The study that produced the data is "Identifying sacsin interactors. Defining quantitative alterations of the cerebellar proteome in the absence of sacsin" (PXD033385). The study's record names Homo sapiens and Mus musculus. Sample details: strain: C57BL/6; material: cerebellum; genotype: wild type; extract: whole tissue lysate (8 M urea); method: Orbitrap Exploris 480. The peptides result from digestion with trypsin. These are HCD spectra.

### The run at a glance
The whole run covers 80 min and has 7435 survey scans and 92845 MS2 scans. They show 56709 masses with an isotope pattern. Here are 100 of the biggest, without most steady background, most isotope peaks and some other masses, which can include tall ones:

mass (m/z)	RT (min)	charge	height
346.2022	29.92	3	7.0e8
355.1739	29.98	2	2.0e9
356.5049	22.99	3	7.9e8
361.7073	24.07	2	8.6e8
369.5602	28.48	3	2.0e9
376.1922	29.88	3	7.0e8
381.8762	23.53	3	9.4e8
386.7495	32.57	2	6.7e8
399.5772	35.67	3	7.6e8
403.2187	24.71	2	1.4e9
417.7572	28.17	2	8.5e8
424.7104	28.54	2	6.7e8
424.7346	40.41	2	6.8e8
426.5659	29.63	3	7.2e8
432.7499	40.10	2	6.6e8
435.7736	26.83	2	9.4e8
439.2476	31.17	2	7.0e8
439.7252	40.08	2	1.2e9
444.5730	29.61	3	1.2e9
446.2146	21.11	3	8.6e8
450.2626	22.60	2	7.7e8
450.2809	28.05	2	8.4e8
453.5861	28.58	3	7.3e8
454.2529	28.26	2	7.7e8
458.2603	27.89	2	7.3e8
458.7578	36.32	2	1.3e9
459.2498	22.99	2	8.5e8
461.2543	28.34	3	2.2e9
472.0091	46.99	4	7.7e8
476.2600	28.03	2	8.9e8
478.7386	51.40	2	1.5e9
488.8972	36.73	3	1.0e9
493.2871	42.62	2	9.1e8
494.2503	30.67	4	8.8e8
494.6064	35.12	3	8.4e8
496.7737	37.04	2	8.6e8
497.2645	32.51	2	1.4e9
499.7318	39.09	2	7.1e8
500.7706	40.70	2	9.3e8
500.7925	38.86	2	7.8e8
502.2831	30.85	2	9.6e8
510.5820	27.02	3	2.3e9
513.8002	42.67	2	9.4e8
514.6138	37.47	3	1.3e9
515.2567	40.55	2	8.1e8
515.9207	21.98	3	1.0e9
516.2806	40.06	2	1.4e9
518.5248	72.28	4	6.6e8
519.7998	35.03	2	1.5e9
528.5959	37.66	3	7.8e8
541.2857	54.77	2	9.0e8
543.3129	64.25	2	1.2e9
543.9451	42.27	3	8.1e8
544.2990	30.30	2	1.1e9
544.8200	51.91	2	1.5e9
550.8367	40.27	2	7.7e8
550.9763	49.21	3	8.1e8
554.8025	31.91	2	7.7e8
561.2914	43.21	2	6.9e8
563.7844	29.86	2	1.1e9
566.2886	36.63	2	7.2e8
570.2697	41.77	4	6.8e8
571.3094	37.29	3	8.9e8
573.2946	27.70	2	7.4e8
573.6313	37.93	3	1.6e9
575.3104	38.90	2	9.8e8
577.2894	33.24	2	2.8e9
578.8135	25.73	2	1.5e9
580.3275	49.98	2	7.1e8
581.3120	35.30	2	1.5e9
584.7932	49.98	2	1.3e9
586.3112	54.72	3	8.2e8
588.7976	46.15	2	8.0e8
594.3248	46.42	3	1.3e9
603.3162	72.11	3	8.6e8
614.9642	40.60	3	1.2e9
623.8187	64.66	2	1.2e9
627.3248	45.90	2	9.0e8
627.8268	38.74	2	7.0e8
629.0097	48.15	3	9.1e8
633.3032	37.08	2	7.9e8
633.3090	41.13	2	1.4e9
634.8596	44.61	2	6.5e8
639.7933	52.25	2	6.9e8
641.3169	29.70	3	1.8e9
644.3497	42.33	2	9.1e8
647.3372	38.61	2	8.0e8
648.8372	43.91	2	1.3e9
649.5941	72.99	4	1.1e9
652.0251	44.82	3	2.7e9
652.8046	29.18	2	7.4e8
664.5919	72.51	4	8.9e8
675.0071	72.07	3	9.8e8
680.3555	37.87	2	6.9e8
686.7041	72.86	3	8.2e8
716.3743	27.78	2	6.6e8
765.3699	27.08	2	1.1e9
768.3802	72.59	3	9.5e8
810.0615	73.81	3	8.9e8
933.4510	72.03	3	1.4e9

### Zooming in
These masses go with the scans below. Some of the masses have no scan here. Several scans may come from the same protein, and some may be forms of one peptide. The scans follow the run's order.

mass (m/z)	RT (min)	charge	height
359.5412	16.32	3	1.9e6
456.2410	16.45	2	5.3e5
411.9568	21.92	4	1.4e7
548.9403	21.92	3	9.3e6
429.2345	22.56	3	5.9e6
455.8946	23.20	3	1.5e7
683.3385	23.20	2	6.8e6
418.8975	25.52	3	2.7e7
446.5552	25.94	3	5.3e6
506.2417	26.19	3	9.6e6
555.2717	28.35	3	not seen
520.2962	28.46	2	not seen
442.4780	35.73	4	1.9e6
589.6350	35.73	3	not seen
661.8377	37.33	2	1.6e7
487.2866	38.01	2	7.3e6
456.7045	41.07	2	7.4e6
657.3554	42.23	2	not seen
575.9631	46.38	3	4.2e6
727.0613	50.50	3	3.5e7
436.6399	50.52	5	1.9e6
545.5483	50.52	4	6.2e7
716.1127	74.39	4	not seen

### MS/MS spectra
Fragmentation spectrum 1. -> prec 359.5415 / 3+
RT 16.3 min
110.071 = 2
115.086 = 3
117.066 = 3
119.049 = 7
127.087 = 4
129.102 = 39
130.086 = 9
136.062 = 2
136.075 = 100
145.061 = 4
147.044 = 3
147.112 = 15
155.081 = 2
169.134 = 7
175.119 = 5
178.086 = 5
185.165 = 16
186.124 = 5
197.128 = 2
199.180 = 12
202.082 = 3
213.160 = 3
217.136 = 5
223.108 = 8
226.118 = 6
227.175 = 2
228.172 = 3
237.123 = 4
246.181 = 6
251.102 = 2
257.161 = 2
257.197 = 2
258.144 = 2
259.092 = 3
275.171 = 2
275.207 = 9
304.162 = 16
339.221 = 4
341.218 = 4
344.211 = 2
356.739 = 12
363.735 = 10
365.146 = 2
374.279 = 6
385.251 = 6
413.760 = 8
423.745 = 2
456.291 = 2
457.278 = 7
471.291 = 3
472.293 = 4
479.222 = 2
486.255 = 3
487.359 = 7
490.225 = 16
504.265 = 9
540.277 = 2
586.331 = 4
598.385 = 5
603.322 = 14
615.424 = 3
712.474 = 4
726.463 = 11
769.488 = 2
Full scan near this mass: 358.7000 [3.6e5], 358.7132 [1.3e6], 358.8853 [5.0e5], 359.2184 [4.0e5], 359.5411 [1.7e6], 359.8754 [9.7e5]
Top hit: YSGGPQIVKK
ID confidence: 99%
Peak assignments: imm(Y) at 136.08, y1-H2O at 129.10, internal IV-CO at 185.17, y1 at 147.11, y6++ at 356.74, y1-NH3 at 130.09, y2 at 275.21, a2 at 223.11, y8++ at 413.76, y9++ at 457.28, y4 at 487.36, internal PQ at 226.12, y3 at 374.28, y7++ at 385.25, y5-NH3 at 598.39, internal SG at 145.06, internal QIV at 341.22, internal GP-CO at 127.09, y6 at 712.47, y5 at 615.42, internal IV at 213.16, internal SG-CO at 117.07, internal VK at 228.17, internal SGG at 202.08, y7 at 769.49, b4 at 365.15, internal GP at 155.08, y2-H2O at 257.20, b2 at 251.10

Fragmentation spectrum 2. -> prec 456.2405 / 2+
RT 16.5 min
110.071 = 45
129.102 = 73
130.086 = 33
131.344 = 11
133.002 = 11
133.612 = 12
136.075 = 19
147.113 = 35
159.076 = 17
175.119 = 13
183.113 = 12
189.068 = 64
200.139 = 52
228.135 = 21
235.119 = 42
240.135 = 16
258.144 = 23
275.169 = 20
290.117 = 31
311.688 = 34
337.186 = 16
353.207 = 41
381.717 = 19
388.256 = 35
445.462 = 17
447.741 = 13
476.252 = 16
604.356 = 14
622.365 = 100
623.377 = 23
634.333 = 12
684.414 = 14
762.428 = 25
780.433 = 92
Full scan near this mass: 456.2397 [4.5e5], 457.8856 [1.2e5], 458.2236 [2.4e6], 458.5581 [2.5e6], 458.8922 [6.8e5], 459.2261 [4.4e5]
Top hit: MGTPHLQK
ID confidence: 99%
Peak assignments: y5 at 622.37, y7 at 780.43, y1-H2O at 129.10, b2 at 189.07, imm(H) at 110.07, internal PH at 235.12, y6-H2O++ at 353.21, y1 at 147.11, y3 at 388.26, y5++ at 311.69, y1-NH3 at 130.09, b3 at 290.12, y7-H2O at 762.43, y2-NH3 at 258.14, y2 at 275.17, y7-H2O++ at 381.72, internal GT at 159.08

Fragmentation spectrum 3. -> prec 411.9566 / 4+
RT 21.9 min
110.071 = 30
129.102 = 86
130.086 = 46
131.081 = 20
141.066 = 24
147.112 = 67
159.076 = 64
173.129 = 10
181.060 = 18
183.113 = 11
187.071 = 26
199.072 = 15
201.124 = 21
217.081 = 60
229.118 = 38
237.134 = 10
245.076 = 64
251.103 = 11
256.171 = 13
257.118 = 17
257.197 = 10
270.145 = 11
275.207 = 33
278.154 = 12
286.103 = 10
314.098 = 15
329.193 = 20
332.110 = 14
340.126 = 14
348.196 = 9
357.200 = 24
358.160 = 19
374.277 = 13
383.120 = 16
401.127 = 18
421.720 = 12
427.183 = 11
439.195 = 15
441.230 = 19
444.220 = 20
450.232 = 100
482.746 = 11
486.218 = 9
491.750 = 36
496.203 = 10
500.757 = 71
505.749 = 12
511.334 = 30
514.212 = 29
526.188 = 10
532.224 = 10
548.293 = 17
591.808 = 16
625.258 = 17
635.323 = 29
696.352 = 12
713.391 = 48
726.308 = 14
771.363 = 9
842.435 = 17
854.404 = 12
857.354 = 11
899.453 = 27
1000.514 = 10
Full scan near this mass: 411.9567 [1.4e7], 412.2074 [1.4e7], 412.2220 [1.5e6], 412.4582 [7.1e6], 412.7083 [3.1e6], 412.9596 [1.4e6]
Top hit: IDESSLTGESDHVKK
ID confidence: 99%
Peak assignments: y8++ at 450.23, y1-H2O at 129.10, y9++ at 500.76, y1 at 147.11, internal TG at 159.08, internal DE at 245.08, internal ES at 217.08, y6 at 713.39, y1-NH3 at 130.09, b2 at 229.12, y9-H2O++ at 491.75, y2 at 275.21, y4 at 511.33, imm(H) at 110.07, b5-H2O at 514.21, y12-H2O++ at 635.32, y8 at 899.45, internal GE at 187.07, internal TG-H2O at 141.07, y6++ at 357.20, a2 at 201.12, internal TG-CO at 131.08, b3 at 358.16, y8-H2O++ at 441.23, y7 at 842.44, y10-H2O++ at 548.29, y11-H2O++ at 591.81, internal DES-H2O at 314.10, internal ES-H2O at 199.07, internal SDHV at 439.20, internal SDH at 340.13, internal DES at 332.11, y3 at 374.28, y4++ at 256.17, y7++ at 421.72, b4-H2O at 427.18, b5 at 532.22, y2-H2O at 257.20, internal HV at 237.13, y6-H2O++ at 348.20

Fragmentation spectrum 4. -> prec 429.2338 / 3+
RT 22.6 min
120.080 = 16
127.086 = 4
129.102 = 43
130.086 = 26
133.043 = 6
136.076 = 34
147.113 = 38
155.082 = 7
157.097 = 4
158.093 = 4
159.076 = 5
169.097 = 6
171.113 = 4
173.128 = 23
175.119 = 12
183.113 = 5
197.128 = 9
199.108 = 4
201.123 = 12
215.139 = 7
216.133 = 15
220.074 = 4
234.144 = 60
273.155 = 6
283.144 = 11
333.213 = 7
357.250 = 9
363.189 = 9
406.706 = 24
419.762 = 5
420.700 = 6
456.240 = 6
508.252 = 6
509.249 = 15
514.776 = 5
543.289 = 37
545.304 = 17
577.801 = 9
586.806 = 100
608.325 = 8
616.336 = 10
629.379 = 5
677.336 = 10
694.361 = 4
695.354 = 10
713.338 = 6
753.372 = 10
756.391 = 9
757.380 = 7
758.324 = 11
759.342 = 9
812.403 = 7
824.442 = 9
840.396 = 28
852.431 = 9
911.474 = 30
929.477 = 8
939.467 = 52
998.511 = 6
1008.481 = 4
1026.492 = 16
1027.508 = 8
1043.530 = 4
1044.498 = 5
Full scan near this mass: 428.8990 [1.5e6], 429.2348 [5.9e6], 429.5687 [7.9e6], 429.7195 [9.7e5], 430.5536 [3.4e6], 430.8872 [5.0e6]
Top hit: ISGVNRYYVSK
ID confidence: 99%
Peak assignments: y10++ at 586.81, y2 at 234.14, y1-H2O at 129.10, y1 at 147.11, y9++ at 543.29, imm(Y) at 136.08, y7-H2O at 911.47, y1-NH3 at 130.09, a2 at 173.13, y2-H2O at 216.13, b2 at 201.12, y10-H2O++ at 577.80, y7 at 929.48, y3 at 333.21, y7-H2O++ at 456.24, y8++ at 514.78, b2-H2O at 183.11, internal GV at 157.10

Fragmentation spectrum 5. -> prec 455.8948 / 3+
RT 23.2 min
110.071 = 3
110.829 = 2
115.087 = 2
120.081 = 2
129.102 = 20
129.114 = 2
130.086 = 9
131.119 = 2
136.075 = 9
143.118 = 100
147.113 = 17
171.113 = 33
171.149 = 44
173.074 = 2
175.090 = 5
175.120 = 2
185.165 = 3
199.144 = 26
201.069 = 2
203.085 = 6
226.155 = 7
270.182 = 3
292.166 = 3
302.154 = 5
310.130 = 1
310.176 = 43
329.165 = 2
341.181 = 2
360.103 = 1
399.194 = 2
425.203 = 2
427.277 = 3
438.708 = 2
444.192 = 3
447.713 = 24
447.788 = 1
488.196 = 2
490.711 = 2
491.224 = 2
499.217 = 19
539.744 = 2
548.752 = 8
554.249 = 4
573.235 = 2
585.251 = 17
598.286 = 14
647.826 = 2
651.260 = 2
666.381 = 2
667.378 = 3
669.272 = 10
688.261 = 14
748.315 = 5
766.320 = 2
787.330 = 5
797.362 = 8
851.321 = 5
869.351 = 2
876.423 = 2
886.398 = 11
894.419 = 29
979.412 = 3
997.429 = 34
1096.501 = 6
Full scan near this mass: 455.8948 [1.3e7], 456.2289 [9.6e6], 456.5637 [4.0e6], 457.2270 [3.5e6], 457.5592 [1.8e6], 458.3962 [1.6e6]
Top hit: AVVVCPKDEDYK
ID confidence: 99%
Peak assignments: a2 at 143.12, internal VV-CO at 171.15, y2 at 310.18, y8 at 997.43, b2 at 171.11, y7 at 894.42, internal VV at 199.14, y7++ at 447.71, y1-H2O at 129.10, y8++ at 499.22, internal PKDED at 585.25, y1 at 147.11, y10++ at 598.29, y5 at 669.27, imm(Y) at 136.08, y1-NH3 at 130.09, y9++ at 548.75, y6 at 797.36, internal PK at 226.16, y9 at 1096.50, internal VC at 203.09, internal PKDEDY at 748.32, internal VVC at 302.15, internal VC-CO at 175.09, y4 at 554.25, y8-H2O at 979.41, y2-H2O at 292.17, b3 at 270.18, internal CPKD at 444.19, internal CPK at 329.17, y3 at 425.20, internal KDED at 488.20, y10+++ at 399.19, y11++ at 647.83, internal PKD at 341.18, internal CP at 201.07, y5-H2O at 651.26, y9-H2O++ at 539.74, y7-H2O++ at 438.71, internal CP-CO at 173.07, internal DED at 360.10

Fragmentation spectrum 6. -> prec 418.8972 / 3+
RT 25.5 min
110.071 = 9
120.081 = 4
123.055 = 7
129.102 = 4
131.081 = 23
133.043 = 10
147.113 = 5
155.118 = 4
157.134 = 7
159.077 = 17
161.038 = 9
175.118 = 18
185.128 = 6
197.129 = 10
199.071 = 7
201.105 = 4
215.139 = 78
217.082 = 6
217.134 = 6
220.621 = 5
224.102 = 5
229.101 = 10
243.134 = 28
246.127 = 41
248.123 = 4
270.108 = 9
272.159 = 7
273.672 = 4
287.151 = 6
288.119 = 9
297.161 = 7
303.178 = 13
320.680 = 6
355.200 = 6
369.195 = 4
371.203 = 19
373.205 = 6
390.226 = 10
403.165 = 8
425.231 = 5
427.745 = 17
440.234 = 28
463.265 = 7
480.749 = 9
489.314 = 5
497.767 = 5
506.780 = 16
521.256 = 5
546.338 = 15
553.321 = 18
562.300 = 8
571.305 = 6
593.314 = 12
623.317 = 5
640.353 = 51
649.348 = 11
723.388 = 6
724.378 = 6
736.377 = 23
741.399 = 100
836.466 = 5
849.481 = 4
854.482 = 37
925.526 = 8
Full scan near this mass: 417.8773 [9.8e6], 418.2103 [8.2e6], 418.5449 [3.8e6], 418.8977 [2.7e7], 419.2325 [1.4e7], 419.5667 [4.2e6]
Top hit: IESALTSLHQR
ID confidence: 99%
Peak assignments: y6 at 741.40, a2 at 215.14, y5 at 640.35, y7 at 854.48, y3 at 440.23, b2 at 243.13, internal SA-CO at 131.08, y6++ at 371.20, y1 at 175.12, y4 at 553.32, internal SA at 159.08, y7++ at 427.75, y9++ at 506.78, y2 at 303.18, imm(H) at 110.07, internal ESA at 288.12, internal ESA-H2O at 270.11, y8 at 925.53, y10-H2O++ at 562.30, y8++ at 463.27, internal SAL at 272.16, internal AL-CO at 157.13, internal ES-H2O at 199.07, y6-NH3 at 724.38, y5++ at 320.68, internal AL at 185.13, y10++ at 571.31, internal ES at 217.08, y6-H2O at 723.39, y3++ at 220.62, y5-NH3 at 623.32, y7-H2O at 836.47

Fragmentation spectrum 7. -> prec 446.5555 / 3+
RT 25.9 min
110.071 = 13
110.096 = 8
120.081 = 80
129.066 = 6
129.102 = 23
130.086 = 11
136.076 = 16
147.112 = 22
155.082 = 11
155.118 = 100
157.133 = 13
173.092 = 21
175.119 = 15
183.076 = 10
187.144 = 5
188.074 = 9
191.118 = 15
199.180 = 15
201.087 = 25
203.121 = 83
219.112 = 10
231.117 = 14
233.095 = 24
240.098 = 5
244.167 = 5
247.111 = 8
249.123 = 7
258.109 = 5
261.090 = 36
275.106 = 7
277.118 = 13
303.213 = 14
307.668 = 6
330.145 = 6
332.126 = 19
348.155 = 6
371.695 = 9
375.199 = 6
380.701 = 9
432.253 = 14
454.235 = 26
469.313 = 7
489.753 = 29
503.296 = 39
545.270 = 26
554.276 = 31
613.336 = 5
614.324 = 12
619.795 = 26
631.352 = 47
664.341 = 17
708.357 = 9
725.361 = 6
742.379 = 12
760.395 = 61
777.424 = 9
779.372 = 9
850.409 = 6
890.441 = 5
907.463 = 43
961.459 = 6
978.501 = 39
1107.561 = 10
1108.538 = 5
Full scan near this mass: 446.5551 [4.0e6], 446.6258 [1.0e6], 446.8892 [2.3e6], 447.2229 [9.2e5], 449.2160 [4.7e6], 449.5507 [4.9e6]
Top hit: VMEAFEQAERK
ID confidence: 99%
Peak assignments: a2 at 203.12, imm(F) at 120.08, y6 at 760.40, y5 at 631.35, y7 at 907.46, y4 at 503.30, y8 at 978.50, internal ME at 261.09, y9++ at 554.28, y8++ at 489.75, y9-H2O++ at 545.27, y7++ at 454.24, y10++ at 619.80, internal EA at 201.09, internal ME-CO at 233.10, y1-H2O at 129.10, y1 at 147.11, internal EA-CO at 173.09, internal MEA at 332.13, internal AF-CO at 191.12, b2 at 231.12, y3 at 432.25, y2 at 303.21, internal FE at 277.12, y5-NH3 at 614.32, y6-H2O at 742.38, y1-NH3 at 130.09, internal EA-H2O at 183.08, internal AF at 219.11, y6++ at 380.70, y6-H2O++ at 371.70, internal FE-CO at 249.12, internal EAF at 348.16, internal EAF-H2O at 330.15, y5-NH3++ at 307.67, y5-H2O at 613.34, y7-NH3 at 890.44, internal EQ at 258.11, internal EQ-H2O at 240.10

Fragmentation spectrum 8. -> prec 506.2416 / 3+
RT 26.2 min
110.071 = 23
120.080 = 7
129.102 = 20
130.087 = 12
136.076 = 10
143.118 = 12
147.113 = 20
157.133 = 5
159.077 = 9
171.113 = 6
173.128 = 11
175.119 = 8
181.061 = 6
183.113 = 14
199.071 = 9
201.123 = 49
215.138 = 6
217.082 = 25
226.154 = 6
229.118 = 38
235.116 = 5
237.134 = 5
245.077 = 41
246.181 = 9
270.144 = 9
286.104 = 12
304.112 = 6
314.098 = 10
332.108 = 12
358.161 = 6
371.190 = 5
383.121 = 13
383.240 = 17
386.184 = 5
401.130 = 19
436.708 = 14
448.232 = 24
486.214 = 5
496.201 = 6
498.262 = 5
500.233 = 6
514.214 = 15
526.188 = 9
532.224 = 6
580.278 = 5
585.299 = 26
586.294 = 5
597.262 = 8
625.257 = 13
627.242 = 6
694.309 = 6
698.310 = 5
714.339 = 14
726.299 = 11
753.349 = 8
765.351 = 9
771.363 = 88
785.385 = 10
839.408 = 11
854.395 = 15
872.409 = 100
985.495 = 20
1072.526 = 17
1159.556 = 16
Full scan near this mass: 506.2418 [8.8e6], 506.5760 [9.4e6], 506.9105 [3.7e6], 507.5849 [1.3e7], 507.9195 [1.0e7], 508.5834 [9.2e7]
Relative to scan 3, this peptide measures about 128.09 Da lighter. Recurring here: scan 3's b2, b3, b5 and y1. Shifted by that mass: that scan's y3 to 246.18 (y2 here), y4 to 383.24 (y3 here), y6 to 585.30 (y5 here), y7 to 714.34 (y6 here), y8 to 771.36 (y7 here).
Top hit: IDESSLTGESDHVK
ID confidence: 99%
Peak assignments: y8 at 872.41, y7 at 771.36, a2 at 201.12, internal DE at 245.08, b2 at 229.12, y5 at 585.30, internal ES at 217.08, imm(H) at 110.07, y1-H2O at 129.10, y9 at 985.50, y1 at 147.11, y10 at 1072.53, y3 at 383.24, y11 at 1159.56, b5-H2O at 514.21, y8-H2O at 854.40, y6 at 714.34, y8++ at 436.71, internal ESS-H2O at 286.10, y1-NH3 at 130.09, internal DES at 332.11, internal DES-H2O at 314.10, internal TG at 159.08, y2 at 246.18, internal ES-H2O at 199.07, y7-H2O at 753.35, internal LT at 215.14, internal ESS at 304.11, p-H2O+++ at 500.23, b5 at 532.22, b3 at 358.16, y7++ at 386.18, y4 at 498.26, y11++ at 580.28, internal HV at 237.13

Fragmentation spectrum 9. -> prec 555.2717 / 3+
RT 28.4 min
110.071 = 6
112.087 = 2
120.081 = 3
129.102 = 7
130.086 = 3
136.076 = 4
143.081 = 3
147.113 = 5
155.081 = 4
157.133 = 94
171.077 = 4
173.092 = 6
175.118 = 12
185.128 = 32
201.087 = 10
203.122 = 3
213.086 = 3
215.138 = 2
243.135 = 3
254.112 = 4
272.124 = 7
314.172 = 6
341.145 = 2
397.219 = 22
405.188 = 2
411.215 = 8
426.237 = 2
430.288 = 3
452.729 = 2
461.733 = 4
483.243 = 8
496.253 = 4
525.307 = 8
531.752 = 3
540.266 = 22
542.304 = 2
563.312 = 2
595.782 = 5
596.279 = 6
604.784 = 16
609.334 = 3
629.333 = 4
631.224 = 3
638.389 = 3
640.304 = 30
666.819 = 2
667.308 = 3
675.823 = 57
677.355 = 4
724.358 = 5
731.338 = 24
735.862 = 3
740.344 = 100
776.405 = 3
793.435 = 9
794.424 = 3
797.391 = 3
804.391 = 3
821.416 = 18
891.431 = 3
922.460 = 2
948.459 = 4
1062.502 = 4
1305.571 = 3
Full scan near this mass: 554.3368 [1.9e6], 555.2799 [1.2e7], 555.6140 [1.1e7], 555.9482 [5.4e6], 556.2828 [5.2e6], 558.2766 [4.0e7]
Top hit: AIEAAENGDFSEVRR
ID confidence: 99%
Peak assignments: y13++ at 740.34, a2 at 157.13, y12++ at 675.82, b2 at 185.13, y11++ at 640.30, y13-H2O++ at 731.34, y9++ at 540.27, y6++ at 397.22, y10++ at 604.78, y1 at 175.12, internal EA at 201.09, y6 at 793.44, y8++ at 483.24, internal EAA at 272.12, internal EA-CO at 173.09, y10-NH3++ at 596.28, b3 at 314.17, y10-H2O++ at 595.78, y8-NH3 at 948.46, y9-NH3 at 1062.50, internal EAA-H2O at 254.11, y5-NH3 at 629.33, y3 at 430.29, y9-NH3++ at 531.75, y6-NH3 at 776.41, imm(F) at 120.08, internal AA at 143.08, internal IE at 243.14, y12-NH3++ at 667.31, y7-NH3 at 891.43, imm(R-NH3) at 112.09, y12-H2O++ at 666.82, y4-NH3 at 542.30, internal IE-CO at 215.14

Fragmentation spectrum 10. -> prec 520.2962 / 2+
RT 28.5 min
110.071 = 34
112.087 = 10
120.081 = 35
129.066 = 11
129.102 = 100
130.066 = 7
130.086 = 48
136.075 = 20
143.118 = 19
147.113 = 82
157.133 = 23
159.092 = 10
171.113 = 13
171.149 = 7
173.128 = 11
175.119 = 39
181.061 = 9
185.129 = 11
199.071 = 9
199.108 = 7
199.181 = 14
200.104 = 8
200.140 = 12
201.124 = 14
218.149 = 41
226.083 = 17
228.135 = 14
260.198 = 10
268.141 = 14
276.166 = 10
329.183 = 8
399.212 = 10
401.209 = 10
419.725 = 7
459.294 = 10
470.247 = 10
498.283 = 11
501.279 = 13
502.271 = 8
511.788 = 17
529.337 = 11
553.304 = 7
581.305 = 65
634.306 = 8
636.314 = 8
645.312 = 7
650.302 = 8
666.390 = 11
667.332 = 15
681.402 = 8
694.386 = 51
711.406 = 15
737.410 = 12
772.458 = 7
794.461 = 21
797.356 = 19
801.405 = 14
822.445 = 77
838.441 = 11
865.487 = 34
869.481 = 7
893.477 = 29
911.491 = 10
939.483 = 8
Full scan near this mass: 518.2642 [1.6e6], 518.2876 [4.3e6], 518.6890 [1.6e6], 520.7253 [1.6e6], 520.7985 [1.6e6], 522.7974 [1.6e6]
Top hit: (pyro)-QRLAELQAK
ID confidence: 99%
Peak assignments: y1-H2O at 129.10, y1 at 147.11, b7 at 822.45, b5 at 581.31, b6 at 694.39, y1-NH3 at 130.09, y2 at 218.15, a8 at 865.49, b8 at 893.48, p-NH3++ at 511.79, b2 at 268.14, y2-NH3 at 201.12, y2-H2O at 200.14, a6 at 666.39, imm(R-NH3) at 112.09, y4 at 459.29, y3-NH3 at 329.18, y7 at 772.46, a5 at 553.30

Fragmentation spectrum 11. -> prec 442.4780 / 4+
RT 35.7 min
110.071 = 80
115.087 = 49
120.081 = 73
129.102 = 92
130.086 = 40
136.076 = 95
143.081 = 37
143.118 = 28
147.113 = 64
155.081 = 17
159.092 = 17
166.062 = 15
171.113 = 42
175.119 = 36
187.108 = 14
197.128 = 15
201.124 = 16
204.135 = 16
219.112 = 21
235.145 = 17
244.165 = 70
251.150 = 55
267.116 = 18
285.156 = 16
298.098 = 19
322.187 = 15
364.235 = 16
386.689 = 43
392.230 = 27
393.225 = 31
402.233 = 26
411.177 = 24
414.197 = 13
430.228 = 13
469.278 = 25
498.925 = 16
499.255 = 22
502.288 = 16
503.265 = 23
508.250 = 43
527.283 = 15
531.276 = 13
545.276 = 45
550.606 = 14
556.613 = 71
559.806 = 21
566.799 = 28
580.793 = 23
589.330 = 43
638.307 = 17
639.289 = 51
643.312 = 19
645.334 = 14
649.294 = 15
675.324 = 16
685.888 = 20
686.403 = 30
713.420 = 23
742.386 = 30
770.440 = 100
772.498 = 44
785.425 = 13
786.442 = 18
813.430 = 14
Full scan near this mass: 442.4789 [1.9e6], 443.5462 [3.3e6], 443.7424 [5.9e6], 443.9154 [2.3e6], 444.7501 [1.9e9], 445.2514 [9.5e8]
Top hit: VYRDDIGRNAVDAFR
ID confidence: 99%
Peak assignments: imm(Y) at 136.08, imm(F) at 120.08, y14+++ at 556.61, b9++ at 545.28, y4 at 508.25, y1 at 175.12, y3 at 393.23, b10++ at 580.79, y9++ at 503.27, y10++ at 559.81, a2 at 235.15, internal NAV at 285.16, b5 at 649.29, y2 at 322.19

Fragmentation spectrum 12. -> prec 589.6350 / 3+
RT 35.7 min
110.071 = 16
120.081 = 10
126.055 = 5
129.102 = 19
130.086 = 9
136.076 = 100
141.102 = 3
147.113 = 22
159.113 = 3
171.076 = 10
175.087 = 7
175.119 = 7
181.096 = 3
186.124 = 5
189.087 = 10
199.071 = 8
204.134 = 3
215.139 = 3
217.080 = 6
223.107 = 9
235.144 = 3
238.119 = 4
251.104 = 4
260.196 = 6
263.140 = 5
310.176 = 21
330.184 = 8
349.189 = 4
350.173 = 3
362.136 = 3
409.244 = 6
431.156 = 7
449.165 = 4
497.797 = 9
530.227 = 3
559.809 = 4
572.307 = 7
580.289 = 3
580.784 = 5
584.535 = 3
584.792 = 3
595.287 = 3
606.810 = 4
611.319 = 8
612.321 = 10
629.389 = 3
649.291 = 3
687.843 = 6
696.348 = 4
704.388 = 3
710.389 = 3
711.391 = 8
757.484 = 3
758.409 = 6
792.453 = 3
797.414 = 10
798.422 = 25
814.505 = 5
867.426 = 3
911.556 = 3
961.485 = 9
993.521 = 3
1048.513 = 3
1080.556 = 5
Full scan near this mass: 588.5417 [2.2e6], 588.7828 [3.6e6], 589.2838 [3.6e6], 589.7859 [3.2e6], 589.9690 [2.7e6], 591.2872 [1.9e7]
Same neutral mass as scan 11, in a different charge state and at about the same time. Recurring here: scan 11's b5, b10++, y1 and y10++.
Top hit: VYRDDIGRNAVDAFR
ID confidence: 90%
Peak assignments: imm(Y) at 136.08, imm(F) at 120.08, y1 at 175.12, b12++ at 687.84, b2 at 263.14, b10++ at 580.78, y10++ at 559.81, b5 at 649.29, a2 at 235.14

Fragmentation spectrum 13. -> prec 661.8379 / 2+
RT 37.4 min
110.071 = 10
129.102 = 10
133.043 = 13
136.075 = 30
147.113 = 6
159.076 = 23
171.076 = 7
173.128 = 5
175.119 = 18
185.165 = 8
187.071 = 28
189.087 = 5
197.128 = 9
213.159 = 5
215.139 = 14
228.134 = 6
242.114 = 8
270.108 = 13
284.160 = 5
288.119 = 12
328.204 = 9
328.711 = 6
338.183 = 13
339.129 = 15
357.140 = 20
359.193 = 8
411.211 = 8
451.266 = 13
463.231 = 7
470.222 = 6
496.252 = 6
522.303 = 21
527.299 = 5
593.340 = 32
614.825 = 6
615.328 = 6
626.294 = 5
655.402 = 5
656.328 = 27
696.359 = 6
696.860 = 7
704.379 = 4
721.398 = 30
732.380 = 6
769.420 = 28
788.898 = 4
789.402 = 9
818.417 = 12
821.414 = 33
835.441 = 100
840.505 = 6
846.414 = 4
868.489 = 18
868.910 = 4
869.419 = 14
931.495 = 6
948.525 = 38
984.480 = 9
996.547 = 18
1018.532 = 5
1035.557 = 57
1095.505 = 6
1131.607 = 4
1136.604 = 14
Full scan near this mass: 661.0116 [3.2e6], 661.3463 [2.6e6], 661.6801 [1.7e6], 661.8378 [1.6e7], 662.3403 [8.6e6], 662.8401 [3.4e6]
Top hit: DATSLNQAALYR
ID confidence: 99%
Peak assignments: y7 at 835.44, y9 at 1035.56, y8 at 948.53, y5 at 593.34, y6 at 721.40, imm(Y) at 136.08, b2 at 187.07, a2 at 159.08, y4 at 522.30, b4-H2O at 357.14, y1 at 175.12, y10 at 1136.60, y2 at 338.18, y3 at 451.27, b3-H2O at 270.11, y7-NH3 at 818.42, b3 at 288.12, internal TS-H2O at 171.08, internal LN at 228.13, b5-H2O at 470.22, y8-NH3 at 931.50, internal TS at 189.09, y9-NH3 at 1018.53
Further peaks fit a co-eluting peptide: RELQELVQYPVEHPDK (3+, m/z 660.68): y1 at 147.11, y3 at 359.19, y4 at 496.25, b6 at 769.42, y7 at 821.41, b7 at 868.49, y8 at 984.48, b8 at 996.55

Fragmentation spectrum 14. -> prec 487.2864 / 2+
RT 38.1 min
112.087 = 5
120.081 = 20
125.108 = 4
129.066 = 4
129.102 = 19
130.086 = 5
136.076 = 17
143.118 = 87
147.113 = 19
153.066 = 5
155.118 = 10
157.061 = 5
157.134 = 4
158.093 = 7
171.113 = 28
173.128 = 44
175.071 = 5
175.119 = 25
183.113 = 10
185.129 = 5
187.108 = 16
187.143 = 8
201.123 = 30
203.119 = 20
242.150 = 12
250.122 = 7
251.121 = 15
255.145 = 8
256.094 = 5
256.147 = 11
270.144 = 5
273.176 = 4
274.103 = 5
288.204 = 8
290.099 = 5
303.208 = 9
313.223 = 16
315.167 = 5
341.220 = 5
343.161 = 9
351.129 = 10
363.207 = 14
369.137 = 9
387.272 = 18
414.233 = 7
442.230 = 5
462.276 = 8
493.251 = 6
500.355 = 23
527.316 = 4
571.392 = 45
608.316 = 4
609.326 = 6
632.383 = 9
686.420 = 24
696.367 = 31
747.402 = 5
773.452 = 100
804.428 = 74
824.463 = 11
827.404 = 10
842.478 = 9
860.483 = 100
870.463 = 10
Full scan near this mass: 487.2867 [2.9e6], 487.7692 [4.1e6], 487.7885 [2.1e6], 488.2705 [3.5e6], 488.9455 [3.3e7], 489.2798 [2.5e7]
Top hit: LSSDALVLR
ID confidence: 99%
Peak assignments: y8 at 860.48, y7 at 773.45, y5 at 571.39, a2 at 173.13, b2 at 201.12, y1 at 175.12, y6 at 686.42, y4 at 500.36, y3 at 387.27, b2-H2O at 183.11, y8-H2O at 842.48, y2 at 288.20, y1-NH3 at 158.09, b3-H2O at 270.14, internal SS at 175.07, imm(R-NH3) at 112.09, internal SDA at 274.10, internal AL at 185.13, internal SSD at 290.10, internal SS-H2O at 157.06, internal SDA-H2O at 256.09, internal AL-CO at 157.13

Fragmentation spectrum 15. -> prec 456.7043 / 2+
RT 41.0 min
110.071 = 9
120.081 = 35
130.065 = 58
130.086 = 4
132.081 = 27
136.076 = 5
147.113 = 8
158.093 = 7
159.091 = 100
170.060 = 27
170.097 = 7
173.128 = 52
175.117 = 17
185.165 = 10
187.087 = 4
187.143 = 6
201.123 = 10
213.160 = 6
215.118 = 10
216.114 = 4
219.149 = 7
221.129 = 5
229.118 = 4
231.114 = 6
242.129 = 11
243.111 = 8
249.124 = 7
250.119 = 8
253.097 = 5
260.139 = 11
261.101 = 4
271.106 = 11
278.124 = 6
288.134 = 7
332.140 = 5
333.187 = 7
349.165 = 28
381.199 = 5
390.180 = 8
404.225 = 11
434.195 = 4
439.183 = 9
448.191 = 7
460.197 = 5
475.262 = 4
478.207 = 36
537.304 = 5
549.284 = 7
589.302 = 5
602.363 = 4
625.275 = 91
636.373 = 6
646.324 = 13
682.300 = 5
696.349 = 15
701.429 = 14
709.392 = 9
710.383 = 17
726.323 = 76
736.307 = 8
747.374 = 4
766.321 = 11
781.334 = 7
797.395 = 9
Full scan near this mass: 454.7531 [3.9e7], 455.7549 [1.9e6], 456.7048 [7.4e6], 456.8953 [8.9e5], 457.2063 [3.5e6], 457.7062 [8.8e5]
Top hit: WTFEACR
ID confidence: 99%
Peak assignments: imm(W) at 159.09, y5 at 625.28, y6 at 726.32, y4 at 478.21, imm(F) at 120.08, y3 at 349.17, y1 at 175.12, a2 at 260.14, b2 at 288.13, y1-NH3 at 158.09, internal TF at 249.12, p-NH3++ at 448.19, y2 at 278.12, internal TF-H2O at 231.11, y3-NH3 at 332.14, internal TF-CO at 221.13, y4-H2O at 460.20, y2-NH3 at 261.10

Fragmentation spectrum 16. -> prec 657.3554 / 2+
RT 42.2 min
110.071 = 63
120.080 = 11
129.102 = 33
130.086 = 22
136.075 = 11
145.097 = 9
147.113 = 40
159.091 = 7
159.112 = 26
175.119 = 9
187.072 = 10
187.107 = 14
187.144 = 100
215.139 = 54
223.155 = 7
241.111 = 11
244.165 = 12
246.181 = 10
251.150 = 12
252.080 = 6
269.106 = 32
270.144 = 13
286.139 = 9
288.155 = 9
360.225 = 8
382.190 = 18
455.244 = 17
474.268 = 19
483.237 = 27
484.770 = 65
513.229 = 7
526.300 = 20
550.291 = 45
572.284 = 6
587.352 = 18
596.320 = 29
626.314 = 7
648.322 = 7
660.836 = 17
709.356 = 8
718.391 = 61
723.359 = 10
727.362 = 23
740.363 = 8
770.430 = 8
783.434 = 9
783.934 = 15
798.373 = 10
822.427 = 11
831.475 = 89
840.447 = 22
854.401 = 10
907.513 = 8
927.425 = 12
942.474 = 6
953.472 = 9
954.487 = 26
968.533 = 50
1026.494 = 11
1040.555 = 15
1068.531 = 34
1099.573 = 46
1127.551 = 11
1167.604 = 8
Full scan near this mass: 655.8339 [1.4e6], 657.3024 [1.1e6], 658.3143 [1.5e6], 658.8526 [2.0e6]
Top hit: TIMHLMINNVK
ID confidence: 99%
Peak assignments: a2 at 187.14, y7 at 831.48, y8++ at 484.77, imm(H) at 110.07, y6 at 718.39, b2 at 215.14, y8 at 968.53, y9 at 1099.57, y9++ at 550.29, y1 at 147.11, b9 at 1068.53, y1-H2O at 129.10, internal MH at 269.11, b5 at 596.32, b4 at 483.24, b8 at 954.49, b6 at 727.36, b7 at 840.45, y1-NH3 at 130.09, y4 at 474.27, internal IMH at 382.19, y5 at 587.35, a4 at 455.24, internal HL at 251.15, internal MH-CO at 241.11, y2 at 246.18, b6-H2O at 709.36, b10 at 1167.60, y3 at 360.23, internal MHLM at 513.23, internal HL-CO at 223.16

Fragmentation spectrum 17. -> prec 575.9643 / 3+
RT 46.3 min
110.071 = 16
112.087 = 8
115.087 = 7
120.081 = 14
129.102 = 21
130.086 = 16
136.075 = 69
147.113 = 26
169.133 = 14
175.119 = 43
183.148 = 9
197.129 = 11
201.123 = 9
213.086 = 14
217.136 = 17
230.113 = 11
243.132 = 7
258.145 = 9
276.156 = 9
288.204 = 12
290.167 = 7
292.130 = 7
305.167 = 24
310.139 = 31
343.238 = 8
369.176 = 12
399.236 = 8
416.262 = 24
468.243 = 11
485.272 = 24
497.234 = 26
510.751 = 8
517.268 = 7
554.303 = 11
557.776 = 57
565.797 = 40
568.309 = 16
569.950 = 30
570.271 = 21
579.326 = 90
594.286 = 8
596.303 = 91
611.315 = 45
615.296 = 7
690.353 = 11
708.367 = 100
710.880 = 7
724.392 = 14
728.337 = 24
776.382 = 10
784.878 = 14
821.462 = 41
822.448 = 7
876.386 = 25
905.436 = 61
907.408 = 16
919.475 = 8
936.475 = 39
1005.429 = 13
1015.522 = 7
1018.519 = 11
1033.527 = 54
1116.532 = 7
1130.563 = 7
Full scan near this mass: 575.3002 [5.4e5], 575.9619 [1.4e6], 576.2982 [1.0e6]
Top hit: VPVGDQPPDIEYQIR
ID confidence: 99%
Peak assignments: y5 at 708.37, b6 at 596.30, y4 at 579.33, imm(Y) at 136.08, b9 at 905.44, y8 at 1033.53, y1 at 175.12, y6 at 821.46, y9++ at 565.80, y7 at 936.48, internal PPD at 310.14, internal PVGDQ at 497.23, y3 at 416.26, a6 at 568.31, a2 at 169.13, internal PD at 213.09, internal PVGD at 369.18, y2 at 288.20, b2 at 197.13, y5-H2O at 690.35, b5 at 468.24, b10 at 1018.52, y3-NH3 at 399.24, internal PVGDQP at 594.29, imm(R-NH3) at 112.09, y8++ at 517.27, internal YQ at 292.13, y8-H2O at 1015.52, internal IE at 243.13, y4++ at 290.17

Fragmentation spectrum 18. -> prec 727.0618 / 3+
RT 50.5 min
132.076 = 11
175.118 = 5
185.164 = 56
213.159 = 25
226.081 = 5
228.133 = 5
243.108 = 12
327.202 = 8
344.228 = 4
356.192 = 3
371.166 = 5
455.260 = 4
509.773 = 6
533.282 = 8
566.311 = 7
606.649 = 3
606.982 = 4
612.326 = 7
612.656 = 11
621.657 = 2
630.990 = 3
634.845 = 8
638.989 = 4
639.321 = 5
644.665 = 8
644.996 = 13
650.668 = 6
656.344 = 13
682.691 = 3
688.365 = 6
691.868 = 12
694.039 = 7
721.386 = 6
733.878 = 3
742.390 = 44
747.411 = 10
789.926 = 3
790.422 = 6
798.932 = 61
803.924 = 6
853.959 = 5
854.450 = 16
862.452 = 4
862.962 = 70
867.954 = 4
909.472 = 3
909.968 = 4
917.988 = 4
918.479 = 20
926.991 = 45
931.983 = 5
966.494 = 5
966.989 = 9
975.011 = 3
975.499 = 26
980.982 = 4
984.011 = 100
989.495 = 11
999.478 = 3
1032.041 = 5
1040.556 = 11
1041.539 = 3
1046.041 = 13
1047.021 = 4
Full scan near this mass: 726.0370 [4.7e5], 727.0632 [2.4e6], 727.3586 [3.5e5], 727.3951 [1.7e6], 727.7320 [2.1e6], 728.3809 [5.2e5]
Top hit: VLNQQLTNHIRDTLPNFR
ID confidence: 99%
Peak assignments: y16++ at 984.01, y14++ at 862.96, y13++ at 798.93, a2 at 185.16, y15++ at 926.99, y12++ at 742.39, y16-NH3++ at 975.50, b2 at 213.16, y15-NH3++ at 918.48, y14-NH3++ at 854.45, y16+++ at 656.34, internal NQ at 243.11, y11++ at 691.87, y17++ at 1040.56, y6 at 747.41, y10++ at 634.85, y4 at 533.28, b3 at 327.20, y17+++ at 694.04, y9++ at 566.31, y8++ at 509.77, p-NH3+++ at 721.39, y13-NH3++ at 790.42, y1 at 175.12, internal LN at 228.13, y14-H2O++ at 853.96, y17-NH3++ at 1032.04, internal NQQ at 371.17, y15-H2O++ at 917.99, b4 at 455.26, y12-NH3++ at 733.88, y16-H2O++ at 975.01, internal LNQ at 356.19, y13-H2O++ at 789.93

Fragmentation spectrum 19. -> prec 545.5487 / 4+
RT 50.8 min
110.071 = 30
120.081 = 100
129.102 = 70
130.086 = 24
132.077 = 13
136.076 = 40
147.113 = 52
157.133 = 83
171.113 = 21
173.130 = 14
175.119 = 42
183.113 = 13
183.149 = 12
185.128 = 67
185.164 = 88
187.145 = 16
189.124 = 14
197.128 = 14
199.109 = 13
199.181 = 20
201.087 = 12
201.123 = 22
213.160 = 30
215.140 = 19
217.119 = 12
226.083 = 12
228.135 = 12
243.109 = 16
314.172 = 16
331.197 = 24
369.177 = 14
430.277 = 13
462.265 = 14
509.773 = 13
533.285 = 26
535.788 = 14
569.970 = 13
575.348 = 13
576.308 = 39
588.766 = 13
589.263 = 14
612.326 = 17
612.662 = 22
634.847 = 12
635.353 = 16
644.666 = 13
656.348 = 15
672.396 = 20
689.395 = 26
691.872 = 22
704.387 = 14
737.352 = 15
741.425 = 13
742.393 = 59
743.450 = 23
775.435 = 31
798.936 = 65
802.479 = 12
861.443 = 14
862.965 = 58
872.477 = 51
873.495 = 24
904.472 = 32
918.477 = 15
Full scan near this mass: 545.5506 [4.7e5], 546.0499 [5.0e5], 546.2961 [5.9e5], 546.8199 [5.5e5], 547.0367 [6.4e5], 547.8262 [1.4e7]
Same neutral mass as scan 18, in a different charge state and at about the same time. Shared peaks include scan 18's y4, y8++, y10++, y11++, y12++, y13++, y14++ and y16+++.
Top hit: VLNQQLTNHIRDTLPNFR
ID confidence: 99%
Peak assignments: imm(F) at 120.08, a2 at 185.16, y13++ at 798.94, y12++ at 742.39, y14++ at 862.97, b15++ at 872.48, y1 at 175.12, imm(H) at 110.07, b2 at 213.16, y4 at 533.29, y11++ at 691.87, y10++ M+1 at 635.35, y16+++ at 656.35, y15-NH3++ at 918.48, y8++ at 509.77, y10++ at 634.85

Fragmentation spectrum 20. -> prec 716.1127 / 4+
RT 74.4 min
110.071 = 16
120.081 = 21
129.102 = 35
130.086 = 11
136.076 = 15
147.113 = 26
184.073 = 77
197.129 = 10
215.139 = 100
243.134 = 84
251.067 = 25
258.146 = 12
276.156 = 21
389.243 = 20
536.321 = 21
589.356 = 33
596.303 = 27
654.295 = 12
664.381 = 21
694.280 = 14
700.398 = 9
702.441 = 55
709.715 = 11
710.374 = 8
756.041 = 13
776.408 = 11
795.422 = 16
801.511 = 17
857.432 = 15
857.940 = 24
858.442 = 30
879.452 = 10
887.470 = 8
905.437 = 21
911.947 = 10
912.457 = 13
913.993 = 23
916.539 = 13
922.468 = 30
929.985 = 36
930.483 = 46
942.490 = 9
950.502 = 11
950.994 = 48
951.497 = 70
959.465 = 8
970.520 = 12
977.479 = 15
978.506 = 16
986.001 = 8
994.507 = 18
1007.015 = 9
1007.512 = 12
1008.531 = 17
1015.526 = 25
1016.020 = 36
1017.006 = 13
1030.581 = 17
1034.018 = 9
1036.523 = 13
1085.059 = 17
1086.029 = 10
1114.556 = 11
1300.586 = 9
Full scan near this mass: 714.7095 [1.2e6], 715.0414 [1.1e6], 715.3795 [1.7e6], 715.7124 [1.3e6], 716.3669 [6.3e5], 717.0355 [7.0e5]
Against scan 17, the neutral mass is about 1135.55 Da heavier. Shared peaks include that scan's b2, b6 and b9. Shifted by that mass, divided by the ion's charge: scan 17's y4++ to 857.94 (y13++ here), y8++ to 1085.06 (y17++ here).
Top hit: VPVGDQPPDIEYQIRDMIMQFITR
ID confidence: 99%
Peak assignments: y14++ at 922.47, y13++ M+1 at 858.44, b6 at 596.30, y13++ at 857.94, imm(F) at 120.08, y4 at 536.32, y5 at 664.38, b9 at 905.44, y3 at 389.24, y17++ at 1085.06, y6 at 795.42, imm(Y) at 136.08, b17++ at 977.48, y16++ at 1036.52, y18+++ at 756.04, y12++ at 776.41, b2 at 197.13, b16++ at 911.95, b18++ at 1034.02

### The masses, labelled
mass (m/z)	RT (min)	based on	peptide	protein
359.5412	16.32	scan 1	YSGGPQIVKK	Ppp2r5d
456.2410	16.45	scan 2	MGTPHLQK	Dnm3 (or a close relative)
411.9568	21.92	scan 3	IDESSLTGESDHVKK	Atp2b1 (or a close relative)
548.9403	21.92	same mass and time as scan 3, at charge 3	IDESSLTGESDHVKK	Atp2b1 (or a close relative)
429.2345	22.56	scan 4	ISGVNRYYVSK	Ndufa1
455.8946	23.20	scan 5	AVVVCPKDEDYK	Hnrnpu
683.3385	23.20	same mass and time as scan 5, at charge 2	AVVVCPKDEDYK	Hnrnpu
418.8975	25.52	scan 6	IESALTSLHQR	Nptx1
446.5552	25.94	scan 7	VMEAFEQAERK	BCKDHA
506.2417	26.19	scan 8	IDESSLTGESDHVK	Atp2b1 (or a close relative)
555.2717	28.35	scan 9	AIEAAENGDFSEVRR	Selenoo
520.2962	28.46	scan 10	(pyro)-QRLAELQAK	Pdcd5
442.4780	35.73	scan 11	VYRDDIGRNAVDAFR	Ap2m1
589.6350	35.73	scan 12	VYRDDIGRNAVDAFR	Ap2m1
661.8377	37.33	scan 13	DATSLNQAALYR	Hsd17b4
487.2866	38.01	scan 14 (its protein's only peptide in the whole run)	LSSDALVLR	Ufsp2 (rests on one peptide)
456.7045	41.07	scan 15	WTFEACR	Nptx1
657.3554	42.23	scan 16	TIMHLMINNVK	Dnm3
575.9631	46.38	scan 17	VPVGDQPPDIEYQIR	Dnm3
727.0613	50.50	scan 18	VLNQQLTNHIRDTLPNFR	Dnm3
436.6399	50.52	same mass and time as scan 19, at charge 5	VLNQQLTNHIRDTLPNFR	Dnm3
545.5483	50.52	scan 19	VLNQQLTNHIRDTLPNFR	Dnm3
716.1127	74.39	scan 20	VPVGDQPPDIEYQIRDMIMQFITR	Dnm3

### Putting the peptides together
- Scans 2, 16, 17, 18, 19 and 20: 5 peptides of Dynamin-3 (Dnm3, Q8BZ98). These scans cover residues 143-166, 272-297 and 678-688 of its 863 residues. 1 of the peptides could also come from a close relative.
- Scans 3 and 8: 2 peptides of Plasma membrane calcium-transporting ATPase 1 (Atp2b1, G5E829). These scans cover residues 238-252 of its 1220 residues. Each could also come from a close relative.
- Scans 6 and 15: 2 peptides of Neuronal pentraxin-1 (Nptx1, Q62443). These scans cover residues 201-211 and 423-429 of its 432 residues.